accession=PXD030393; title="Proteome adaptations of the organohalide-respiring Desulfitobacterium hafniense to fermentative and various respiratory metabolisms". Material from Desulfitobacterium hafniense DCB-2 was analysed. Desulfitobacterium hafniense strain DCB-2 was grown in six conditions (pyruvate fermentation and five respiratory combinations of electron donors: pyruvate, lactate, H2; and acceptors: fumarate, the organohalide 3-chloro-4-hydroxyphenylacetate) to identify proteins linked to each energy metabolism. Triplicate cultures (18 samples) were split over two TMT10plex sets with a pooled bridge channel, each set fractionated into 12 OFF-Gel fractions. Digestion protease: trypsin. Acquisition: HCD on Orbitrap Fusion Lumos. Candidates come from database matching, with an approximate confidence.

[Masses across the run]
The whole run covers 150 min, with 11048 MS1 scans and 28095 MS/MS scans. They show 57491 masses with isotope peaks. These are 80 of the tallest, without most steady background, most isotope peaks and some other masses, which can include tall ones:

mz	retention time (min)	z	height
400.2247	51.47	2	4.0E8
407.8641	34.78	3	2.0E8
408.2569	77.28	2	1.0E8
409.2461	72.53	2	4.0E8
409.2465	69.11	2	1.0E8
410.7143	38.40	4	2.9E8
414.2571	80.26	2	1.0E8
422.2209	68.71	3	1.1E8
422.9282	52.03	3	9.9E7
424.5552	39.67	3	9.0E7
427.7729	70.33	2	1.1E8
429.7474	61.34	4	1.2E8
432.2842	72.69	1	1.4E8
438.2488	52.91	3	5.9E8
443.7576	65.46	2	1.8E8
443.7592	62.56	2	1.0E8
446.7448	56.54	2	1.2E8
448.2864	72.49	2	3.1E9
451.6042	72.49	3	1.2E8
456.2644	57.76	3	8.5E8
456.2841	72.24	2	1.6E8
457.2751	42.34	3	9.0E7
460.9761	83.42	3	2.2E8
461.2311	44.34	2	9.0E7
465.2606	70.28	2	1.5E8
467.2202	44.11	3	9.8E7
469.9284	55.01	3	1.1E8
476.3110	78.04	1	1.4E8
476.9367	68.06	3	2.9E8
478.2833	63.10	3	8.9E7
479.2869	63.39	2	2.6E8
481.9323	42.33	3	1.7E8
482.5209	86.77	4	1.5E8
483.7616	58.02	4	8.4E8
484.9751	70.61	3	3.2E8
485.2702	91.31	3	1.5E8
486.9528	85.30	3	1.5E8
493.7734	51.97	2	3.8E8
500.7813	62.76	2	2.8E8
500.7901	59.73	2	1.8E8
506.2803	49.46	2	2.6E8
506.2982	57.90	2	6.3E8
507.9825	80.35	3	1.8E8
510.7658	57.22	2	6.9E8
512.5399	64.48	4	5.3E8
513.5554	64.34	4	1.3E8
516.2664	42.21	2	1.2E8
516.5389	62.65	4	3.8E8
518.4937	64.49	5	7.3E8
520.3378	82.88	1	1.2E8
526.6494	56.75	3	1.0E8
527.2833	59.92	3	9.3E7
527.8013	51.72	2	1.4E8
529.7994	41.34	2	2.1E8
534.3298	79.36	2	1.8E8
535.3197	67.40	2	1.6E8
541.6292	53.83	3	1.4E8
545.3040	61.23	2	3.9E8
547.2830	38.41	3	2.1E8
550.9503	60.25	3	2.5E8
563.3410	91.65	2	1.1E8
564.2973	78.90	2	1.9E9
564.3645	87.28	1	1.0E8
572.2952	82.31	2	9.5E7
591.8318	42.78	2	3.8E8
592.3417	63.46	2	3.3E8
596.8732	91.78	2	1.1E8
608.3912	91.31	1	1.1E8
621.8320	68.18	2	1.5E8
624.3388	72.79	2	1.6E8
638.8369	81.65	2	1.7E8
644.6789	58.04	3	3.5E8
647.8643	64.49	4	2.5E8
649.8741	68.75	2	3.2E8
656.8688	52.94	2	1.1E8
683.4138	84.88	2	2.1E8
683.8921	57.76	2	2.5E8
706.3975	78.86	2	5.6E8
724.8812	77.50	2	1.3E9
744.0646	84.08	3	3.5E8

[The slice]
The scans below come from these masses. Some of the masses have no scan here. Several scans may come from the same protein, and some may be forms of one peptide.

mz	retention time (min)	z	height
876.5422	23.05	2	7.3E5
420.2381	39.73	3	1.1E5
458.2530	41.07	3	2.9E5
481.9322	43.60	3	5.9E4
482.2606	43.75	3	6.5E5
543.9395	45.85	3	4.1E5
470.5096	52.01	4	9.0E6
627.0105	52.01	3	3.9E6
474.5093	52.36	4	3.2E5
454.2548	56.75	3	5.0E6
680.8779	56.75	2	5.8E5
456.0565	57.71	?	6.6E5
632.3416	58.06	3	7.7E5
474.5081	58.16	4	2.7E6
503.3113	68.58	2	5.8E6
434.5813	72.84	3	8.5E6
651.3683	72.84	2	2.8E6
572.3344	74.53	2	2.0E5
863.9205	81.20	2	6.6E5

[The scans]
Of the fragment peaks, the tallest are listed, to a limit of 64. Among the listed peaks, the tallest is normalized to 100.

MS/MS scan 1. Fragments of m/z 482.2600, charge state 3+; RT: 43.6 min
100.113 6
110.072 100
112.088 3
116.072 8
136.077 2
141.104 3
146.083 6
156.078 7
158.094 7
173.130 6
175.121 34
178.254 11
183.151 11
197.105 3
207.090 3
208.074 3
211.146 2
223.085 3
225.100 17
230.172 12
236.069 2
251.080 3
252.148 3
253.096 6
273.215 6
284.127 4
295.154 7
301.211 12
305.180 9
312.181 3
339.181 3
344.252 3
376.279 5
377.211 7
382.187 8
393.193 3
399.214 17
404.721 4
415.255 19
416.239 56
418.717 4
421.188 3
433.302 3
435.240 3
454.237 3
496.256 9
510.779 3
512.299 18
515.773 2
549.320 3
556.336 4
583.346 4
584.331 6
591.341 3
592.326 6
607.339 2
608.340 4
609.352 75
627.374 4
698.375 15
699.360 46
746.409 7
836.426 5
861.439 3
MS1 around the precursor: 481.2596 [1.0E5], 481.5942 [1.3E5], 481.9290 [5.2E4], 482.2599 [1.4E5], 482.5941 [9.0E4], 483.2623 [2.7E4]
Top hit: [TMT6plex]-AN[Deamidated]PADHPLSHR
How sure: probable
Source protein: Ni/Fe-hydrogenase, b-type cytochrome subunit (Dhaf_2741, B8FWF5)
Fragment assignments: 110.072 -> immonium H; 112.088 -> immonium R-NH3; 158.094 -> y1-NH3; 175.121 -> y1; 183.151 -> internal PL-CO; 197.105 -> internal SH-CO; 207.090 -> internal SH-H2O; 211.146 -> internal PL; 225.100 -> internal SH; 230.172 -> intact tag; 253.096 -> internal DH; 273.215 -> a1; 284.127 -> internal N[Deamidated]PA; 295.154 -> y2-NH3; 301.211 -> b1; 305.180 -> y5 2+; 312.181 -> y2; 382.187 -> y3-NH3; 399.214 -> y3; 416.239 -> b2; 418.717 -> b6 2+; 421.188 -> internal PADH; 435.240 -> internal HPLS; 512.299 -> y4; 556.336 -> a4; 584.331 -> b4; 591.341 -> y5-H2O; 592.326 -> y5-NH3; 609.352 -> y5; 699.360 -> b5; 746.409 -> y6; 836.426 -> b6; 861.439 -> y7

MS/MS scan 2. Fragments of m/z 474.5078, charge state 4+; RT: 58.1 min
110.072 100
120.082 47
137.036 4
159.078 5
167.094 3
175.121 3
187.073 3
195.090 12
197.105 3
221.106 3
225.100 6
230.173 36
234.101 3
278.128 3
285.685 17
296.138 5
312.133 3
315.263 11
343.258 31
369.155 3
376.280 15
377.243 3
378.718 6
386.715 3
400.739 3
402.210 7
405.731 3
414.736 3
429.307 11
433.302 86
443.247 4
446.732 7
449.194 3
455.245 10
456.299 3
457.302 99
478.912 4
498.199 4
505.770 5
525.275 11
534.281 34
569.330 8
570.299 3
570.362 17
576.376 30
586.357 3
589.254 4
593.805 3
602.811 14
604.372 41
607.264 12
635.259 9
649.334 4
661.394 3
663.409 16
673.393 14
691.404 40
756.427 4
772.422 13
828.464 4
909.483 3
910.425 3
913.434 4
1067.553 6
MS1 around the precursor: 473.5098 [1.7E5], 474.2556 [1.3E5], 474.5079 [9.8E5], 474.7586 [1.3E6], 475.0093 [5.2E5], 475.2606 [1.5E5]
Top hit: [TMT6plex]-LNFSHGTH[Oxidation]GEHGK[TMT6plex]
How sure: probable
Source protein: Pyruvate kinase (Dhaf_2755, B8FWG8)
Fragment assignments: 110.072 -> immonium H; 120.082 -> immonium F; 159.078 -> internal GT; 167.094 -> internal HG-CO; 187.073 -> internal GE; 195.090 -> internal HG; 197.105 -> internal SH-CO; 225.100 -> internal SH; 230.173 -> intact tag; 278.128 -> internal HGT-H2O; 285.685 -> y3 2+; 296.138 -> internal HGT; 312.133 -> internal GTH[Oxidation]; 315.263 -> a1; 343.258 -> b1; 369.155 -> internal GTH[Oxidation]G; 376.280 -> y1; 378.718 -> y5 2+; 402.210 -> y9 3+; 405.731 -> b5-H2O 2+; 414.736 -> b5 2+; 429.307 -> a2; 433.302 -> y2; 443.247 -> b6 2+; 446.732 -> y6-NH3 2+; 449.194 -> internal HGTH[Oxidation]; 455.245 -> y6 2+; 457.302 -> b2; 505.770 -> y7 2+; 525.275 -> y8-H2O 2+; 534.281 -> y8 2+; 570.299 -> b8 2+; 570.362 -> y3; 576.376 -> a3; 586.357 -> b3-H2O; 593.805 -> y9-H2O 2+; 602.811 -> y9 2+; 604.372 -> b3; 663.409 -> a4; 673.393 -> b4-H2O; 691.404 -> b4; 756.427 -> y5; 828.464 -> b5; 909.483 -> y6; 1067.553 -> y8

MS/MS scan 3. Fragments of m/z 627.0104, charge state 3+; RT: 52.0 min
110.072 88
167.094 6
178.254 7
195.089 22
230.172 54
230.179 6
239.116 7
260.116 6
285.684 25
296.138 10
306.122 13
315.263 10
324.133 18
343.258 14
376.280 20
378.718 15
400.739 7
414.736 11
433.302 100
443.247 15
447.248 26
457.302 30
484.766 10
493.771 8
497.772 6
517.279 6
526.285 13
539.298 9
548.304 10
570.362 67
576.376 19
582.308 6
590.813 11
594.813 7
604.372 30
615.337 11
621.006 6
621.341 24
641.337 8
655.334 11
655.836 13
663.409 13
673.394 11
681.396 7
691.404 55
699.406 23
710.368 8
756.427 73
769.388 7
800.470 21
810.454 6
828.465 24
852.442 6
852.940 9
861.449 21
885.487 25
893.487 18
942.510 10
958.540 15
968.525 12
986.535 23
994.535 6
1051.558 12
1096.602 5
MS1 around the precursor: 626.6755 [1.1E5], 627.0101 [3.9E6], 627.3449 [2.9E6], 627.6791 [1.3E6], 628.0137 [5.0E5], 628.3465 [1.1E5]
Compared with scan 2, this peptide measures about 15.99 Da lighter. The peaks in common include that scan's b5 2+, b6 2+, y1, y2, y3, y3 2+, y5 and y5 2+. Moved by the same mass, divided by the ion's charge: scan 2's y6 to 893.487, y6 2+ to 447.248, y7 2+ to 497.772, y8 to 1051.558, y8 2+ to 526.285.
Top hit: [TMT6plex]-LNFSHGTHGEHGK[TMT6plex]
How sure: confident
Source protein: Pyruvate kinase (Dhaf_2755, B8FWG8)
Fragment assignments: 110.072 -> immonium H; 167.094 -> internal HG-CO; 195.089 -> internal HG; 230.172 -> intact tag; 239.116 -> internal TH; 285.684 -> y3 2+; 296.138 -> internal HGT; 306.122 -> internal HGE-H2O; 315.263 -> a1; 324.133 -> internal HGE; 343.258 -> b1; 376.280 -> y1; 378.718 -> y5 2+; 414.736 -> b5 2+; 433.302 -> y2; 443.247 -> b6 2+; 447.248 -> y6 2+; 457.302 -> b2; 484.766 -> b7-H2O 2+; 493.771 -> b7 2+; 497.772 -> y7 2+; 517.279 -> y8-H2O 2+; 526.285 -> y8 2+; 570.362 -> y3; 576.376 -> a3; 590.813 -> b9 2+; 594.813 -> y9 2+; 604.372 -> b3; 621.006 -> precursor-H2O 3+; 655.334 -> b10 2+; 655.836 -> b10 2+ isotope; 663.409 -> a4; 673.394 -> b4-H2O; 681.396 -> y4-H2O; 691.404 -> b4; 699.406 -> y4; 756.427 -> y5; 800.470 -> a5; 810.454 -> b5-H2O; 828.465 -> b5; 885.487 -> b6; 893.487 -> y6; 958.540 -> a7; 968.525 -> b7-H2O; 986.535 -> b7; 994.535 -> y7; 1051.558 -> y8

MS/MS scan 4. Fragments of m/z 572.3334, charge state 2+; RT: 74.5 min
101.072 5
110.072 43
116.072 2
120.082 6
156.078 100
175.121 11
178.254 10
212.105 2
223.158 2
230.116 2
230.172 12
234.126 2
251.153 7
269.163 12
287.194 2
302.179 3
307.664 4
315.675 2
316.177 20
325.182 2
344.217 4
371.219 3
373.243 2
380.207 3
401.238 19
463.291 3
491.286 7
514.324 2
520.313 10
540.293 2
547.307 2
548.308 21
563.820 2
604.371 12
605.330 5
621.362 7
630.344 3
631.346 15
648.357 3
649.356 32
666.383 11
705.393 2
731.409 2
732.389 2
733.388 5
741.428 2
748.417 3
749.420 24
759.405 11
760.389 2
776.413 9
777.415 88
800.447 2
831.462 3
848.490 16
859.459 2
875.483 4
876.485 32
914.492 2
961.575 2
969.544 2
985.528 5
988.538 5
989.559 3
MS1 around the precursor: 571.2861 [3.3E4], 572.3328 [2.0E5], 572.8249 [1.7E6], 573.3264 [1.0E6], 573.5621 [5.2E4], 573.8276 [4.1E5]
Top hit: none found

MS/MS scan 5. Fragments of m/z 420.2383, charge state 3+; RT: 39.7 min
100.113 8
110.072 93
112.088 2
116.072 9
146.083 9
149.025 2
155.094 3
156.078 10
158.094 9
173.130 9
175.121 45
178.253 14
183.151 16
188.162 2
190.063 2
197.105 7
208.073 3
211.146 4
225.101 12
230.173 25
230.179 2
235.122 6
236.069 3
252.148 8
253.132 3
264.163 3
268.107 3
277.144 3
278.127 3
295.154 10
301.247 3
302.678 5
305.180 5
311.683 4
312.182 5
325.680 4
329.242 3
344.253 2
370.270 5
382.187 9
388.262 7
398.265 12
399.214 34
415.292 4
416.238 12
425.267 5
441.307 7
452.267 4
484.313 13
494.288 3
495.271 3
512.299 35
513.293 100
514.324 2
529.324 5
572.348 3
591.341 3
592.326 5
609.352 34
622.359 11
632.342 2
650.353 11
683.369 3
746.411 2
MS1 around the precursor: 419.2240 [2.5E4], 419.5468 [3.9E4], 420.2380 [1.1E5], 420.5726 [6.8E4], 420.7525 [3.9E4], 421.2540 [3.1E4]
Relative to scan 1, this peptide measures about 186.07 Da lighter. Shared peaks include scan 1's y1, y2, y3, y4, y5, y5 2+ and y6. Moved by the same mass, divided by the ion's charge: that scan's b4 to 398.265 (b2 here), b5 to 513.293 (b3 here), b6 to 650.353 (b4 here), b6 2+ to 325.680 (b4 2+ here).
Top hit: [TMT6plex]-PADHPLSHR
How sure: confident
Source protein: Ni/Fe-hydrogenase, b-type cytochrome subunit (Dhaf_2741, B8FWF5)
Fragment assignments: 110.072 -> immonium H; 112.088 -> immonium R-NH3; 158.094 -> y1-NH3; 175.121 -> y1; 183.151 -> internal PL-CO; 197.105 -> internal SH-CO; 211.146 -> internal PL; 225.101 -> internal SH; 230.173 -> intact tag; 235.122 -> internal HP; 295.154 -> y2-NH3; 305.180 -> y5 2+; 312.182 -> y2; 325.680 -> b4 2+; 370.270 -> a2; 382.187 -> y3-NH3; 398.265 -> b2; 399.214 -> y3; 494.288 -> y4-H2O; 495.271 -> y4-NH3; 512.299 -> y4; 513.293 -> b3; 591.341 -> y5-H2O; 592.326 -> y5-NH3; 609.352 -> y5; 622.359 -> a4; 632.342 -> b4-H2O; 650.353 -> b4; 746.411 -> y6

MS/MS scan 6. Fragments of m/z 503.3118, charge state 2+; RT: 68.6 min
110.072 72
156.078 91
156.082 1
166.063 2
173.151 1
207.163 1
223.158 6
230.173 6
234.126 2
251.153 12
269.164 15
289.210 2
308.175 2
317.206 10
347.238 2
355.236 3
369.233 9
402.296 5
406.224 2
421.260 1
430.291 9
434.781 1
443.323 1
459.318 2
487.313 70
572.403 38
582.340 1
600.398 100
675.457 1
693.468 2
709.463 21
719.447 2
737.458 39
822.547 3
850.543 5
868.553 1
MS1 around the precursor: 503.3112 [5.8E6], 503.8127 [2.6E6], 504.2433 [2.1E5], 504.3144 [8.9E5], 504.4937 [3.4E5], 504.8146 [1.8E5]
Top hit: [TMT6plex]-SIGIHLH
How sure: confident
Source protein: Aldehyde oxidase and xanthine dehydrogenase molybdopterin binding (Dhaf_3146, B8G1B6)
Fragment assignments: 110.072 -> immonium H; 156.078 -> y1; 230.173 -> intact tag; 251.153 -> y2-H2O; 269.164 -> y2; 289.210 -> a1; 308.175 -> internal GIH; 317.206 -> b1; 369.233 -> b5 2+; 402.296 -> a2; 406.224 -> y3; 421.260 -> internal IGIH; 430.291 -> b2; 459.318 -> a3; 487.313 -> b3; 572.403 -> a4; 600.398 -> b4; 709.463 -> a5; 719.447 -> b5-H2O; 737.458 -> b5; 822.547 -> a6; 850.543 -> b6

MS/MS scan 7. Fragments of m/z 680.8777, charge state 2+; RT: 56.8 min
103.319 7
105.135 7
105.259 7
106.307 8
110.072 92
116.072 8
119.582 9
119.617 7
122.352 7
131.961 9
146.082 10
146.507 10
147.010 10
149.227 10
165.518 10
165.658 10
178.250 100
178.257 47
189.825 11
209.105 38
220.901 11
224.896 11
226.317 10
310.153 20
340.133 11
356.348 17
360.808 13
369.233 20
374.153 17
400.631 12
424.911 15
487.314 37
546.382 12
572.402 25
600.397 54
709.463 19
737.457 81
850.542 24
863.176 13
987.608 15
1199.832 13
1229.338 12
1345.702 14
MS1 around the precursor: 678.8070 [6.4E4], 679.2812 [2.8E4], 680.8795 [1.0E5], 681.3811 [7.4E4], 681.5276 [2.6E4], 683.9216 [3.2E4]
Compared with scan 6, this peptide measures about 355.13 Da heavier. Recurring here: scan 6's b3, b4, b5, b5 2+ and b6.
Top hit: [TMT6plex]-SIGIHLHH[Oxidation]AM
How sure: likely
Other contenders: [TMT6plex]-SIGIHLHHAM[Oxidation] [unlikely]
The site of the modification is ambiguous.
Source protein: Aldehyde oxidase and xanthine dehydrogenase molybdopterin binding (Dhaf_3146, B8G1B6)
Fragment assignments for the leading candidate: 110.072 -> immonium H; 369.233 -> b5 2+; 374.153 -> y3; 487.314 -> b3; 572.402 -> a4; 600.397 -> b4; 709.463 -> a5; 737.457 -> b5; 850.542 -> b6; 987.608 -> b7

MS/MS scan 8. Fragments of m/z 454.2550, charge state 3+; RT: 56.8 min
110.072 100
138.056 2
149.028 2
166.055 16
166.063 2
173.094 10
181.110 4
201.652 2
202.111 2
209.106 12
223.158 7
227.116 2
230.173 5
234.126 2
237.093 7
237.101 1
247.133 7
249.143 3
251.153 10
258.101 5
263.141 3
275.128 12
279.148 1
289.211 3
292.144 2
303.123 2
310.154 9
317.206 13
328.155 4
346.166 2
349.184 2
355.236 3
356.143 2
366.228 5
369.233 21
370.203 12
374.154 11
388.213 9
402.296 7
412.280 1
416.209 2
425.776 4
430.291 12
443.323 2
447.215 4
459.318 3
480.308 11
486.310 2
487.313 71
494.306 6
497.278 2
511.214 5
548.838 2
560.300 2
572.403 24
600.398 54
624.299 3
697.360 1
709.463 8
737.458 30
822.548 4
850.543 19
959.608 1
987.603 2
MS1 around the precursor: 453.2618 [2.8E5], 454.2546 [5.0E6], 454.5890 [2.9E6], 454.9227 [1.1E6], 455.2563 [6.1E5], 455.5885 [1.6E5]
Relative to scan 6, this peptide measures about 355.13 Da heavier. Shared peaks include that scan's b1, b2, b3, b4, b5, b5 2+ and b6. Shifted by that mass: scan 6's y1 to 511.214 (y4 here), y2 to 624.299 (y5 here).
Top hit: [TMT6plex]-SIGIHLHHAM[Oxidation]
How sure: confident
Source protein: Aldehyde oxidase and xanthine dehydrogenase molybdopterin binding (Dhaf_3146, B8G1B6)
Fragment assignments: 110.072 -> immonium H; 166.055 -> y1; 173.094 -> y2-CH4SO; 181.110 -> internal HA-CO; 209.106 -> internal HA; 223.158 -> internal IH-CO; 230.173 -> intact tag; 237.093 -> y2; 247.133 -> internal HH-CO; 251.153 -> internal IH; 275.128 -> internal HH; 289.211 -> a1; 310.154 -> y3-CH4SO; 317.206 -> b1; 346.166 -> internal HHA; 356.143 -> y3-H2O; 369.233 -> b5 2+; 374.154 -> y3; 388.213 -> internal HLH; 402.296 -> a2; 412.280 -> b2-H2O; 425.776 -> b6 2+; 430.291 -> b2; 447.215 -> y4-CH4SO; 459.318 -> a3; 487.313 -> b3; 494.306 -> b7 2+; 511.214 -> y4; 560.300 -> y5-CH4SO; 572.403 -> a4; 600.398 -> b4; 624.299 -> y5; 697.360 -> y6-CH4SO; 709.463 -> a5; 737.458 -> b5; 822.548 -> a6; 850.543 -> b6; 959.608 -> a7; 987.603 -> b7

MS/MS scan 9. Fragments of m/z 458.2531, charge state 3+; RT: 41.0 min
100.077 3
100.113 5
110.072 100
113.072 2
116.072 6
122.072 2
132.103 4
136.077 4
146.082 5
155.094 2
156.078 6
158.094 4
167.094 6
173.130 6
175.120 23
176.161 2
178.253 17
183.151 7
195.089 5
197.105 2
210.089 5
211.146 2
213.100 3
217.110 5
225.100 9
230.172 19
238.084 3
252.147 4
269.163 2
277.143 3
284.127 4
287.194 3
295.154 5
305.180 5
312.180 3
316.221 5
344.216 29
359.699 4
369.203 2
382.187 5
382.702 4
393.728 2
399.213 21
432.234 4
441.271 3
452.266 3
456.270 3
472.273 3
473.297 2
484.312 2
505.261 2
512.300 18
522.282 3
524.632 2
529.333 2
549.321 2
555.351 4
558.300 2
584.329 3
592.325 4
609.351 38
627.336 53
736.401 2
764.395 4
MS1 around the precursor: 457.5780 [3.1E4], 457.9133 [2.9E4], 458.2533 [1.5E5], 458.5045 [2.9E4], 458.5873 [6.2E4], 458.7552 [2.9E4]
Relative to scan 5, the neutral mass is about 114.04 Da heavier. Recurring here: scan 5's y1, y2, y3, y5 and y5 2+. Shifted by that mass, divided by the ion's charge: that scan's b3 to 627.336 (b4 here), b4 to 764.395 (b5 here), b4 2+ to 382.702 (b5 2+ here).
Top hit: [TMT6plex]-NPADHPLSHR
How sure: confident
Source protein: Ni/Fe-hydrogenase, b-type cytochrome subunit (Dhaf_2741, B8FWF5)
Fragment assignments: 110.072 -> immonium H; 158.094 -> y1-NH3; 175.120 -> y1; 183.151 -> internal PL-CO; 197.105 -> internal SH-CO; 211.146 -> internal PL; 225.100 -> internal SH; 230.172 -> intact tag; 284.127 -> internal PAD; 295.154 -> y2-NH3; 305.180 -> y5 2+; 312.180 -> y2; 316.221 -> a1; 344.216 -> b1; 382.187 -> y3-NH3; 382.702 -> b5 2+; 399.213 -> y3; 441.271 -> b2; 484.312 -> a3; 522.282 -> b8-H2O 2+; 592.325 -> y5-NH3; 609.351 -> y5; 627.336 -> b4; 736.401 -> a5; 764.395 -> b5

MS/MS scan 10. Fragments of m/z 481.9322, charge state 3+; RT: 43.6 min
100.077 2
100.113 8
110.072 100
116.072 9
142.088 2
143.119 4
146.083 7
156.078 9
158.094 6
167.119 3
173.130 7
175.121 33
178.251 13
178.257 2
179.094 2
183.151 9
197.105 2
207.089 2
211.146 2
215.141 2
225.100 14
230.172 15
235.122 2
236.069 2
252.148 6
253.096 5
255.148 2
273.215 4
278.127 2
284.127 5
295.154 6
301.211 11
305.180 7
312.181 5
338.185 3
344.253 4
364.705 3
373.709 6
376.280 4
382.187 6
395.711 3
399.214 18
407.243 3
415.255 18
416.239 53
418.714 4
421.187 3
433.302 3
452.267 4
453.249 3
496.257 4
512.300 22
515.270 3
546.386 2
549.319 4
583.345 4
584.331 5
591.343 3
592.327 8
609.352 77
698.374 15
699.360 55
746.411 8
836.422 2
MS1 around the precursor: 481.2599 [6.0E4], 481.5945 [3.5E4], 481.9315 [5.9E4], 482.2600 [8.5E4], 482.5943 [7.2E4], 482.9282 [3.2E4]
Compared with scan 1, this peptide measures about 0.98 Da lighter. Shared peaks include scan 1's b1, y1, y2, y3, y5, y5 2+ and y6. Moved by the same mass: scan 1's b2 to 415.255, b4 to 583.345, b5 to 698.374.
Top hit: [TMT6plex]-ANPADHPLSHR
How sure: confident
Source protein: Ni/Fe-hydrogenase, b-type cytochrome subunit (Dhaf_2741, B8FWF5)
Fragment assignments: 110.072 -> immonium H; 158.094 -> y1-NH3; 175.121 -> y1; 183.151 -> internal PL-CO; 197.105 -> internal SH-CO; 207.089 -> internal SH-H2O; 211.146 -> internal PL; 225.100 -> internal SH; 230.172 -> intact tag; 235.122 -> internal HP; 253.096 -> internal DH; 273.215 -> a1; 284.127 -> internal PAD; 295.154 -> y2-NH3; 301.211 -> b1; 305.180 -> y5 2+; 312.181 -> y2; 338.185 -> internal LSH; 364.705 -> y6-H2O 2+; 373.709 -> y6 2+; 382.187 -> y3-NH3; 399.214 -> y3; 415.255 -> b2; 421.187 -> internal PADH; 515.270 -> y9 2+; 583.345 -> b4; 591.343 -> y5-H2O; 592.327 -> y5-NH3; 609.352 -> y5; 698.374 -> b5; 746.411 -> y6

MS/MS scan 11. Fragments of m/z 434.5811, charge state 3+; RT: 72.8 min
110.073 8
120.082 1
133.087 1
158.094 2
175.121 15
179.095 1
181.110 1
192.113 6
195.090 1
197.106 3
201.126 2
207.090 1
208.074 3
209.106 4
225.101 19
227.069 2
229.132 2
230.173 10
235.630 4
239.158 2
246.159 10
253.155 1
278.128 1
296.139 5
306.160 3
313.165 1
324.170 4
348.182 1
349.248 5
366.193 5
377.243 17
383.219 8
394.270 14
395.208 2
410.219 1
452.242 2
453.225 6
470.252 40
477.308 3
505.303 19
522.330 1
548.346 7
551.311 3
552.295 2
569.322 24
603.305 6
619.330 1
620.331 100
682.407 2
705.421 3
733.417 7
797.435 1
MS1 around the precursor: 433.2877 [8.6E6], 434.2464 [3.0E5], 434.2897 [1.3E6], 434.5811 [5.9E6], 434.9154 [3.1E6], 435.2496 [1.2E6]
Top hit: [TMT6plex]-FQDIVSHAR
How sure: confident
Source protein: RNA methyltransferase, TrmH family, group 3 (Dhaf_0401, B8G1U5)
Fragment assignments: 110.073 -> immonium H; 120.082 -> immonium F; 158.094 -> y1-NH3; 175.121 -> y1; 181.110 -> internal HA-CO; 192.113 -> y3 2+; 197.106 -> internal SH-CO; 207.090 -> internal SH-H2O; 209.106 -> internal HA; 225.101 -> internal SH; 229.132 -> y2-NH3; 230.173 -> intact tag; 235.630 -> y4 2+; 246.159 -> y2; 278.128 -> internal SHA-H2O; 296.139 -> internal SHA; 306.160 -> internal VSH-H2O; 324.170 -> internal VSH; 349.248 -> a1; 366.193 -> y3-NH3; 377.243 -> b1; 383.219 -> y3; 395.208 -> internal VSHA; 452.242 -> y4-H2O; 453.225 -> y4-NH3; 470.252 -> y4; 477.308 -> a2; 505.303 -> b2; 551.311 -> y5-H2O; 552.295 -> y5-NH3; 569.322 -> y5; 603.305 -> b3-NH3; 620.331 -> b3; 682.407 -> y6; 705.421 -> a4; 733.417 -> b4; 797.435 -> y7

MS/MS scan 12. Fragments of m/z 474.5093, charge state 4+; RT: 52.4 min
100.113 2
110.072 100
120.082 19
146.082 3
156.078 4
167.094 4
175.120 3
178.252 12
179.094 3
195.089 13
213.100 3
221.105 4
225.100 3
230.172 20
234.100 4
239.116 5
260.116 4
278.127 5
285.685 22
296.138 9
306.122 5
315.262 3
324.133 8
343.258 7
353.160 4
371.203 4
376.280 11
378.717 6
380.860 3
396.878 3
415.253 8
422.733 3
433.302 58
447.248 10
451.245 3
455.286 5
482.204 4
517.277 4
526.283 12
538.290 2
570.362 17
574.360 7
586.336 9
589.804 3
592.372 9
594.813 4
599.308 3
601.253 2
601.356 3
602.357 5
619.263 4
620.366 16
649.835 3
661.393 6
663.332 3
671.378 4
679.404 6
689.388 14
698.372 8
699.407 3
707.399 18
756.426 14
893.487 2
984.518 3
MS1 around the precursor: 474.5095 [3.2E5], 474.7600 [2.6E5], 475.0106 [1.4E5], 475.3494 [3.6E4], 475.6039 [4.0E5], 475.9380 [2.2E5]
Top hit: none found

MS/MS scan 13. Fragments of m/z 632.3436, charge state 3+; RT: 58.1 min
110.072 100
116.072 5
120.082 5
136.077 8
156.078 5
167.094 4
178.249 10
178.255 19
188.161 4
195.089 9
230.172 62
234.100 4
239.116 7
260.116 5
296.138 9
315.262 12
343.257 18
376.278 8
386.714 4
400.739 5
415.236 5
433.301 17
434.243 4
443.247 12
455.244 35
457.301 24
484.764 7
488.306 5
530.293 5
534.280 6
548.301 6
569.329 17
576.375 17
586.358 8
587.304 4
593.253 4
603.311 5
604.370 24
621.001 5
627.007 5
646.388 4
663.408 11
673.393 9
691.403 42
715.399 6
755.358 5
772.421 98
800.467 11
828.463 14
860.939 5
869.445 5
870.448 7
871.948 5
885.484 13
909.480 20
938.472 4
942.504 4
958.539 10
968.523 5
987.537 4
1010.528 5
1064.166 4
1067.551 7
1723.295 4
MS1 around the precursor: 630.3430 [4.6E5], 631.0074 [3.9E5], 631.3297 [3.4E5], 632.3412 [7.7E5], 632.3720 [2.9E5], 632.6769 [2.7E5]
Same neutral mass as scan 2, at another charge and at about the same time. A modification may sit on another residue here, which would move the fragments between the two sites. Shared peaks include that scan's b5, b6 2+, y1, y2, y6, y6 2+, y8 and y8 2+.
Top hit: [TMT6plex]-LNFSHGTHGEH[Oxidation]GK[TMT6plex]
How sure: likely
Source protein: Pyruvate kinase (Dhaf_2755, B8FWG8), if the peptide is right
Fragment assignments: 110.072 -> immonium H; 120.082 -> immonium F; 167.094 -> internal HG-CO; 195.089 -> internal HG; 230.172 -> intact tag; 239.116 -> internal TH; 296.138 -> internal HGT; 315.262 -> a1; 343.257 -> b1; 376.278 -> y1; 386.714 -> y5 2+; 433.301 -> y2; 434.243 -> b6-H2O 2+; 443.247 -> b6 2+; 455.244 -> y6 2+; 457.301 -> b2; 484.764 -> b7-H2O 2+; 534.280 -> y8 2+; 569.329 -> y3-NH3; 576.375 -> a3; 586.358 -> y3; 604.370 -> b3; 663.408 -> a4; 673.393 -> b4-H2O; 691.403 -> b4; 715.399 -> y4; 772.421 -> y5; 800.467 -> a5; 828.463 -> b5; 885.484 -> b6; 909.480 -> y6; 968.523 -> b7-H2O; 1010.528 -> y7; 1067.551 -> y8

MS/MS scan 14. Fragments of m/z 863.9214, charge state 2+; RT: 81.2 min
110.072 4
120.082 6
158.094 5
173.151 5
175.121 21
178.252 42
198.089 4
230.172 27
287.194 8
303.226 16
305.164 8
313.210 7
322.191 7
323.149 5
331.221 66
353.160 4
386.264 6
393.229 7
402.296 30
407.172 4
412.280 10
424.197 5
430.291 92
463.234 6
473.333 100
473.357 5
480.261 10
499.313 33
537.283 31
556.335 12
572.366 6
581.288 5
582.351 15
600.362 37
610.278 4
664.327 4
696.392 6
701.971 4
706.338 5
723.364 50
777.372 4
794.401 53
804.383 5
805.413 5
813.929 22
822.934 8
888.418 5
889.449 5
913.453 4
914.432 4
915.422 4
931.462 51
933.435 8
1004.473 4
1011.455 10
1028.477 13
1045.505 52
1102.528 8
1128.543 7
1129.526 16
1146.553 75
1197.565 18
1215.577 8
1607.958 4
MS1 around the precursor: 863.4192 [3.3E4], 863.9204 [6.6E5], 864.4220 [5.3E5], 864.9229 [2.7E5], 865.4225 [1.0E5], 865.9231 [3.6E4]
Top hit: [TMT6plex]-TVC[Trioxidation]TNHAWGSAFR
How sure: probable
Source protein: Aldehyde oxidase and xanthine dehydrogenase molybdopterin binding (Dhaf_3146, B8G1B6)
Fragment assignments: 110.072 -> immonium H; 120.082 -> immonium F; 158.094 -> y1-NH3; 175.121 -> y1; 230.172 -> intact tag; 303.226 -> a1; 305.164 -> y2-NH3; 322.191 -> y2; 323.149 -> internal NHA; 331.221 -> b1; 353.160 -> internal TNH; 393.229 -> y3; 402.296 -> a2; 412.280 -> b2-H2O; 424.197 -> internal TNHA; 430.291 -> b2; 463.234 -> y4-NH3; 480.261 -> y4; 537.283 -> y5; 581.288 -> b3; 664.327 -> b4-H2O; 706.338 -> y6-NH3; 723.364 -> y6; 777.372 -> y7-NH3; 794.401 -> y7; 913.453 -> y8-H2O; 914.432 -> y8-NH3; 915.422 -> b6-H2O; 931.462 -> y8; 933.435 -> b6; 1004.473 -> b7; 1028.477 -> y9-NH3; 1045.505 -> y9; 1128.543 -> y10-H2O; 1129.526 -> y10-NH3; 1146.553 -> y10

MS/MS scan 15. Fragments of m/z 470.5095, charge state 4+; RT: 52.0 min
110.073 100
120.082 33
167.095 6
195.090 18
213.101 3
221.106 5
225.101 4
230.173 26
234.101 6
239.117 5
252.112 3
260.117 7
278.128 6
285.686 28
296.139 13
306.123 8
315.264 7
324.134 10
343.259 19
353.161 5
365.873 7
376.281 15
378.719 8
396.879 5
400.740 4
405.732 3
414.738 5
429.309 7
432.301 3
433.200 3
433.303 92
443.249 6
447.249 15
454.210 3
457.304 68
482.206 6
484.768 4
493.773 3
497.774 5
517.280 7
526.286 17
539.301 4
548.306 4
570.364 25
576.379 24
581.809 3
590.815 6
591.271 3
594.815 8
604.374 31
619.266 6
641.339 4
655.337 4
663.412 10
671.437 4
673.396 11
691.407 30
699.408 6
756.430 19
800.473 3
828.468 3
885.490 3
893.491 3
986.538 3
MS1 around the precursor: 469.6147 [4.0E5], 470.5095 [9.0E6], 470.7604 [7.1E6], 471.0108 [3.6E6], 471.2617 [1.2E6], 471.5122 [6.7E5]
The same neutral mass as scan 3, in a different charge state and at about the same time. Shared peaks include scan 3's y4, y5, y5 2+, y6, y6 2+, y7 2+, y8 2+ and y9 2+.
Top hit: [TMT6plex]-LNFSHGTHGEHGK[TMT6plex]
How sure: confident
Source protein: Pyruvate kinase (Dhaf_2755, B8FWG8)
Fragment assignments: 110.073 -> immonium H; 120.082 -> immonium F; 167.095 -> internal HG-CO; 195.090 -> internal HG; 221.106 -> internal TH-H2O; 225.101 -> internal SH; 230.173 -> intact tag; 239.117 -> internal TH; 278.128 -> internal HGT-H2O; 285.686 -> y3 2+; 296.139 -> internal HGT; 306.123 -> internal HGE-H2O; 315.264 -> a1; 324.134 -> internal HGE; 343.259 -> b1; 353.161 -> internal GTHG; 376.281 -> y1; 378.719 -> y5 2+; 396.879 -> y9 3+; 405.732 -> b5-H2O 2+; 414.738 -> b5 2+; 429.309 -> a2; 433.200 -> internal HGTH; 433.303 -> y2; 443.249 -> b6 2+; 447.249 -> y6 2+; 457.304 -> b2; 484.768 -> b7-H2O 2+; 493.773 -> b7 2+; 497.774 -> y7 2+; 517.280 -> y8-H2O 2+; 526.286 -> y8 2+; 570.364 -> y3; 576.379 -> a3; 581.809 -> b9-H2O 2+; 590.815 -> b9 2+; 594.815 -> y9 2+; 604.374 -> b3; 655.337 -> b10 2+; 663.412 -> a4; 673.396 -> b4-H2O; 691.407 -> b4; 699.408 -> y4; 756.430 -> y5; 800.473 -> a5; 828.468 -> b5; 885.490 -> b6; 893.491 -> y6; 986.538 -> b7

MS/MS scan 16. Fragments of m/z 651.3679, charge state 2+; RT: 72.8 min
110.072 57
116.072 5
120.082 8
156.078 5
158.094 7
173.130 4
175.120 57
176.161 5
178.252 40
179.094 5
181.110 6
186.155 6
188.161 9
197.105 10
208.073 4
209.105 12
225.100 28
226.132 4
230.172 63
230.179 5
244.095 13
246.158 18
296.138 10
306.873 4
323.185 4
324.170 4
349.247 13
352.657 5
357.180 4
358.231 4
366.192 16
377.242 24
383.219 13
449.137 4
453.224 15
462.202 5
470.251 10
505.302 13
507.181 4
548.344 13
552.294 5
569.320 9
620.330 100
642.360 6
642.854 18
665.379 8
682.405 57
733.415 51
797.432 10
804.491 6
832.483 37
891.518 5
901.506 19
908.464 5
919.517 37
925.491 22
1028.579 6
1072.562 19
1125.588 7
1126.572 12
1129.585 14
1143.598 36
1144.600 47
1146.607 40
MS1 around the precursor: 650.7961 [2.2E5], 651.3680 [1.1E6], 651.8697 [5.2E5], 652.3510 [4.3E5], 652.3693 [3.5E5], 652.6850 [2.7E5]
Same neutral mass as scan 11, at another charge and at about the same time. The peaks in common include scan 11's b4, y1, y2, y3, y4, y5, y6 and y7.
Top hit: [TMT6plex]-FQDIVSHAR
How sure: confident
Source protein: RNA methyltransferase, TrmH family, group 3 (Dhaf_0401, B8G1U5)
Fragment assignments: 110.072 -> immonium H; 120.082 -> immonium F; 158.094 -> y1-NH3; 175.120 -> y1; 181.110 -> internal HA-CO; 197.105 -> internal SH-CO; 209.105 -> internal HA; 225.100 -> internal SH; 230.172 -> intact tag; 244.095 -> internal QD; 246.158 -> y2; 296.138 -> internal SHA; 324.170 -> internal VSH; 349.247 -> a1; 357.180 -> internal QDI; 366.192 -> y3-NH3; 377.242 -> b1; 383.219 -> y3; 453.224 -> y4-NH3; 470.251 -> y4; 505.302 -> b2; 552.294 -> y5-NH3; 569.320 -> y5; 620.330 -> b3; 642.360 -> precursor-H2O 2+; 642.854 -> precursor-NH3 2+; 665.379 -> y6-NH3; 682.405 -> y6; 733.415 -> b4; 797.432 -> y7; 804.491 -> a5; 832.483 -> b5; 891.518 -> a6; 901.506 -> b6-H2O; 908.464 -> y8-NH3; 919.517 -> b6; 925.491 -> y8

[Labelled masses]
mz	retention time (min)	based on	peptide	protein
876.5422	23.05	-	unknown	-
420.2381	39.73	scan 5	[TMT6plex]-PADHPLSHR	Ni/Fe-hydrogenase, b-type cytochrome subunit (B8FWF5)
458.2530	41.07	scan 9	[TMT6plex]-NPADHPLSHR	Ni/Fe-hydrogenase, b-type cytochrome subunit (B8FWF5)
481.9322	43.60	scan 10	[TMT6plex]-ANPADHPLSHR	Ni/Fe-hydrogenase, b-type cytochrome subunit (B8FWF5)
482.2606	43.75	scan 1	[TMT6plex]-AN[Deamidated]PADHPLSHR	Ni/Fe-hydrogenase, b-type cytochrome subunit (B8FWF5)
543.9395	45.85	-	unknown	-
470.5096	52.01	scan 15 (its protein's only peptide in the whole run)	[TMT6plex]-LNFSHGTHGEHGK[TMT6plex]	Pyruvate kinase (B8FWG8) (rests on one peptide)
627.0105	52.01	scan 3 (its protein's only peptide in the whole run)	[TMT6plex]-LNFSHGTHGEHGK[TMT6plex]	Pyruvate kinase (B8FWG8) (rests on one peptide)
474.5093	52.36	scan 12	unknown	-
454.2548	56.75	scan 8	[TMT6plex]-SIGIHLHHAM[Oxidation]	Aldehyde oxidase and xanthine dehydrogenase molybdopterin binding (B8G1B6)
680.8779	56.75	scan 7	[TMT6plex]-SIGIHLHH[Oxidation]AM (site uncertain)	Aldehyde oxidase and xanthine dehydrogenase molybdopterin binding (B8G1B6)
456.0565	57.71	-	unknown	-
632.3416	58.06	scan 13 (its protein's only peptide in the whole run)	[TMT6plex]-LNFSHGTHGEH[Oxidation]GK[TMT6plex] (uncertain)	Pyruvate kinase (B8FWG8), if the peptide is right (rests on one peptide)
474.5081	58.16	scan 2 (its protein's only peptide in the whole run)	[TMT6plex]-LNFSHGTH[Oxidation]GEHGK[TMT6plex]	Pyruvate kinase (B8FWG8) (rests on one peptide)
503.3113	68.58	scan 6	[TMT6plex]-SIGIHLH	Aldehyde oxidase and xanthine dehydrogenase molybdopterin binding (B8G1B6)
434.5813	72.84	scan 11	[TMT6plex]-FQDIVSHAR	RNA methyltransferase, TrmH family, group 3 (B8G1U5)
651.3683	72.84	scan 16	[TMT6plex]-FQDIVSHAR	RNA methyltransferase, TrmH family, group 3 (B8G1U5)
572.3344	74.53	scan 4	unknown	-
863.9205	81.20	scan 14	[TMT6plex]-TVC[Trioxidation]TNHAWGSAFR	Aldehyde oxidase and xanthine dehydrogenase molybdopterin binding (B8G1B6)

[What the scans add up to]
- Scans 1, 5, 9 and 10: 3 peptides of Ni/Fe-hydrogenase, b-type cytochrome subunit (Dhaf_2741, B8FWF5). These scans cover residues 2-12 of its 207 residues.
- Scans 6, 7, 8 and 14: 3 peptides of Aldehyde oxidase and xanthine dehydrogenase molybdopterin binding (Dhaf_3146, B8G1B6). These scans cover residues 390-399 and 522-534 of its 910 residues.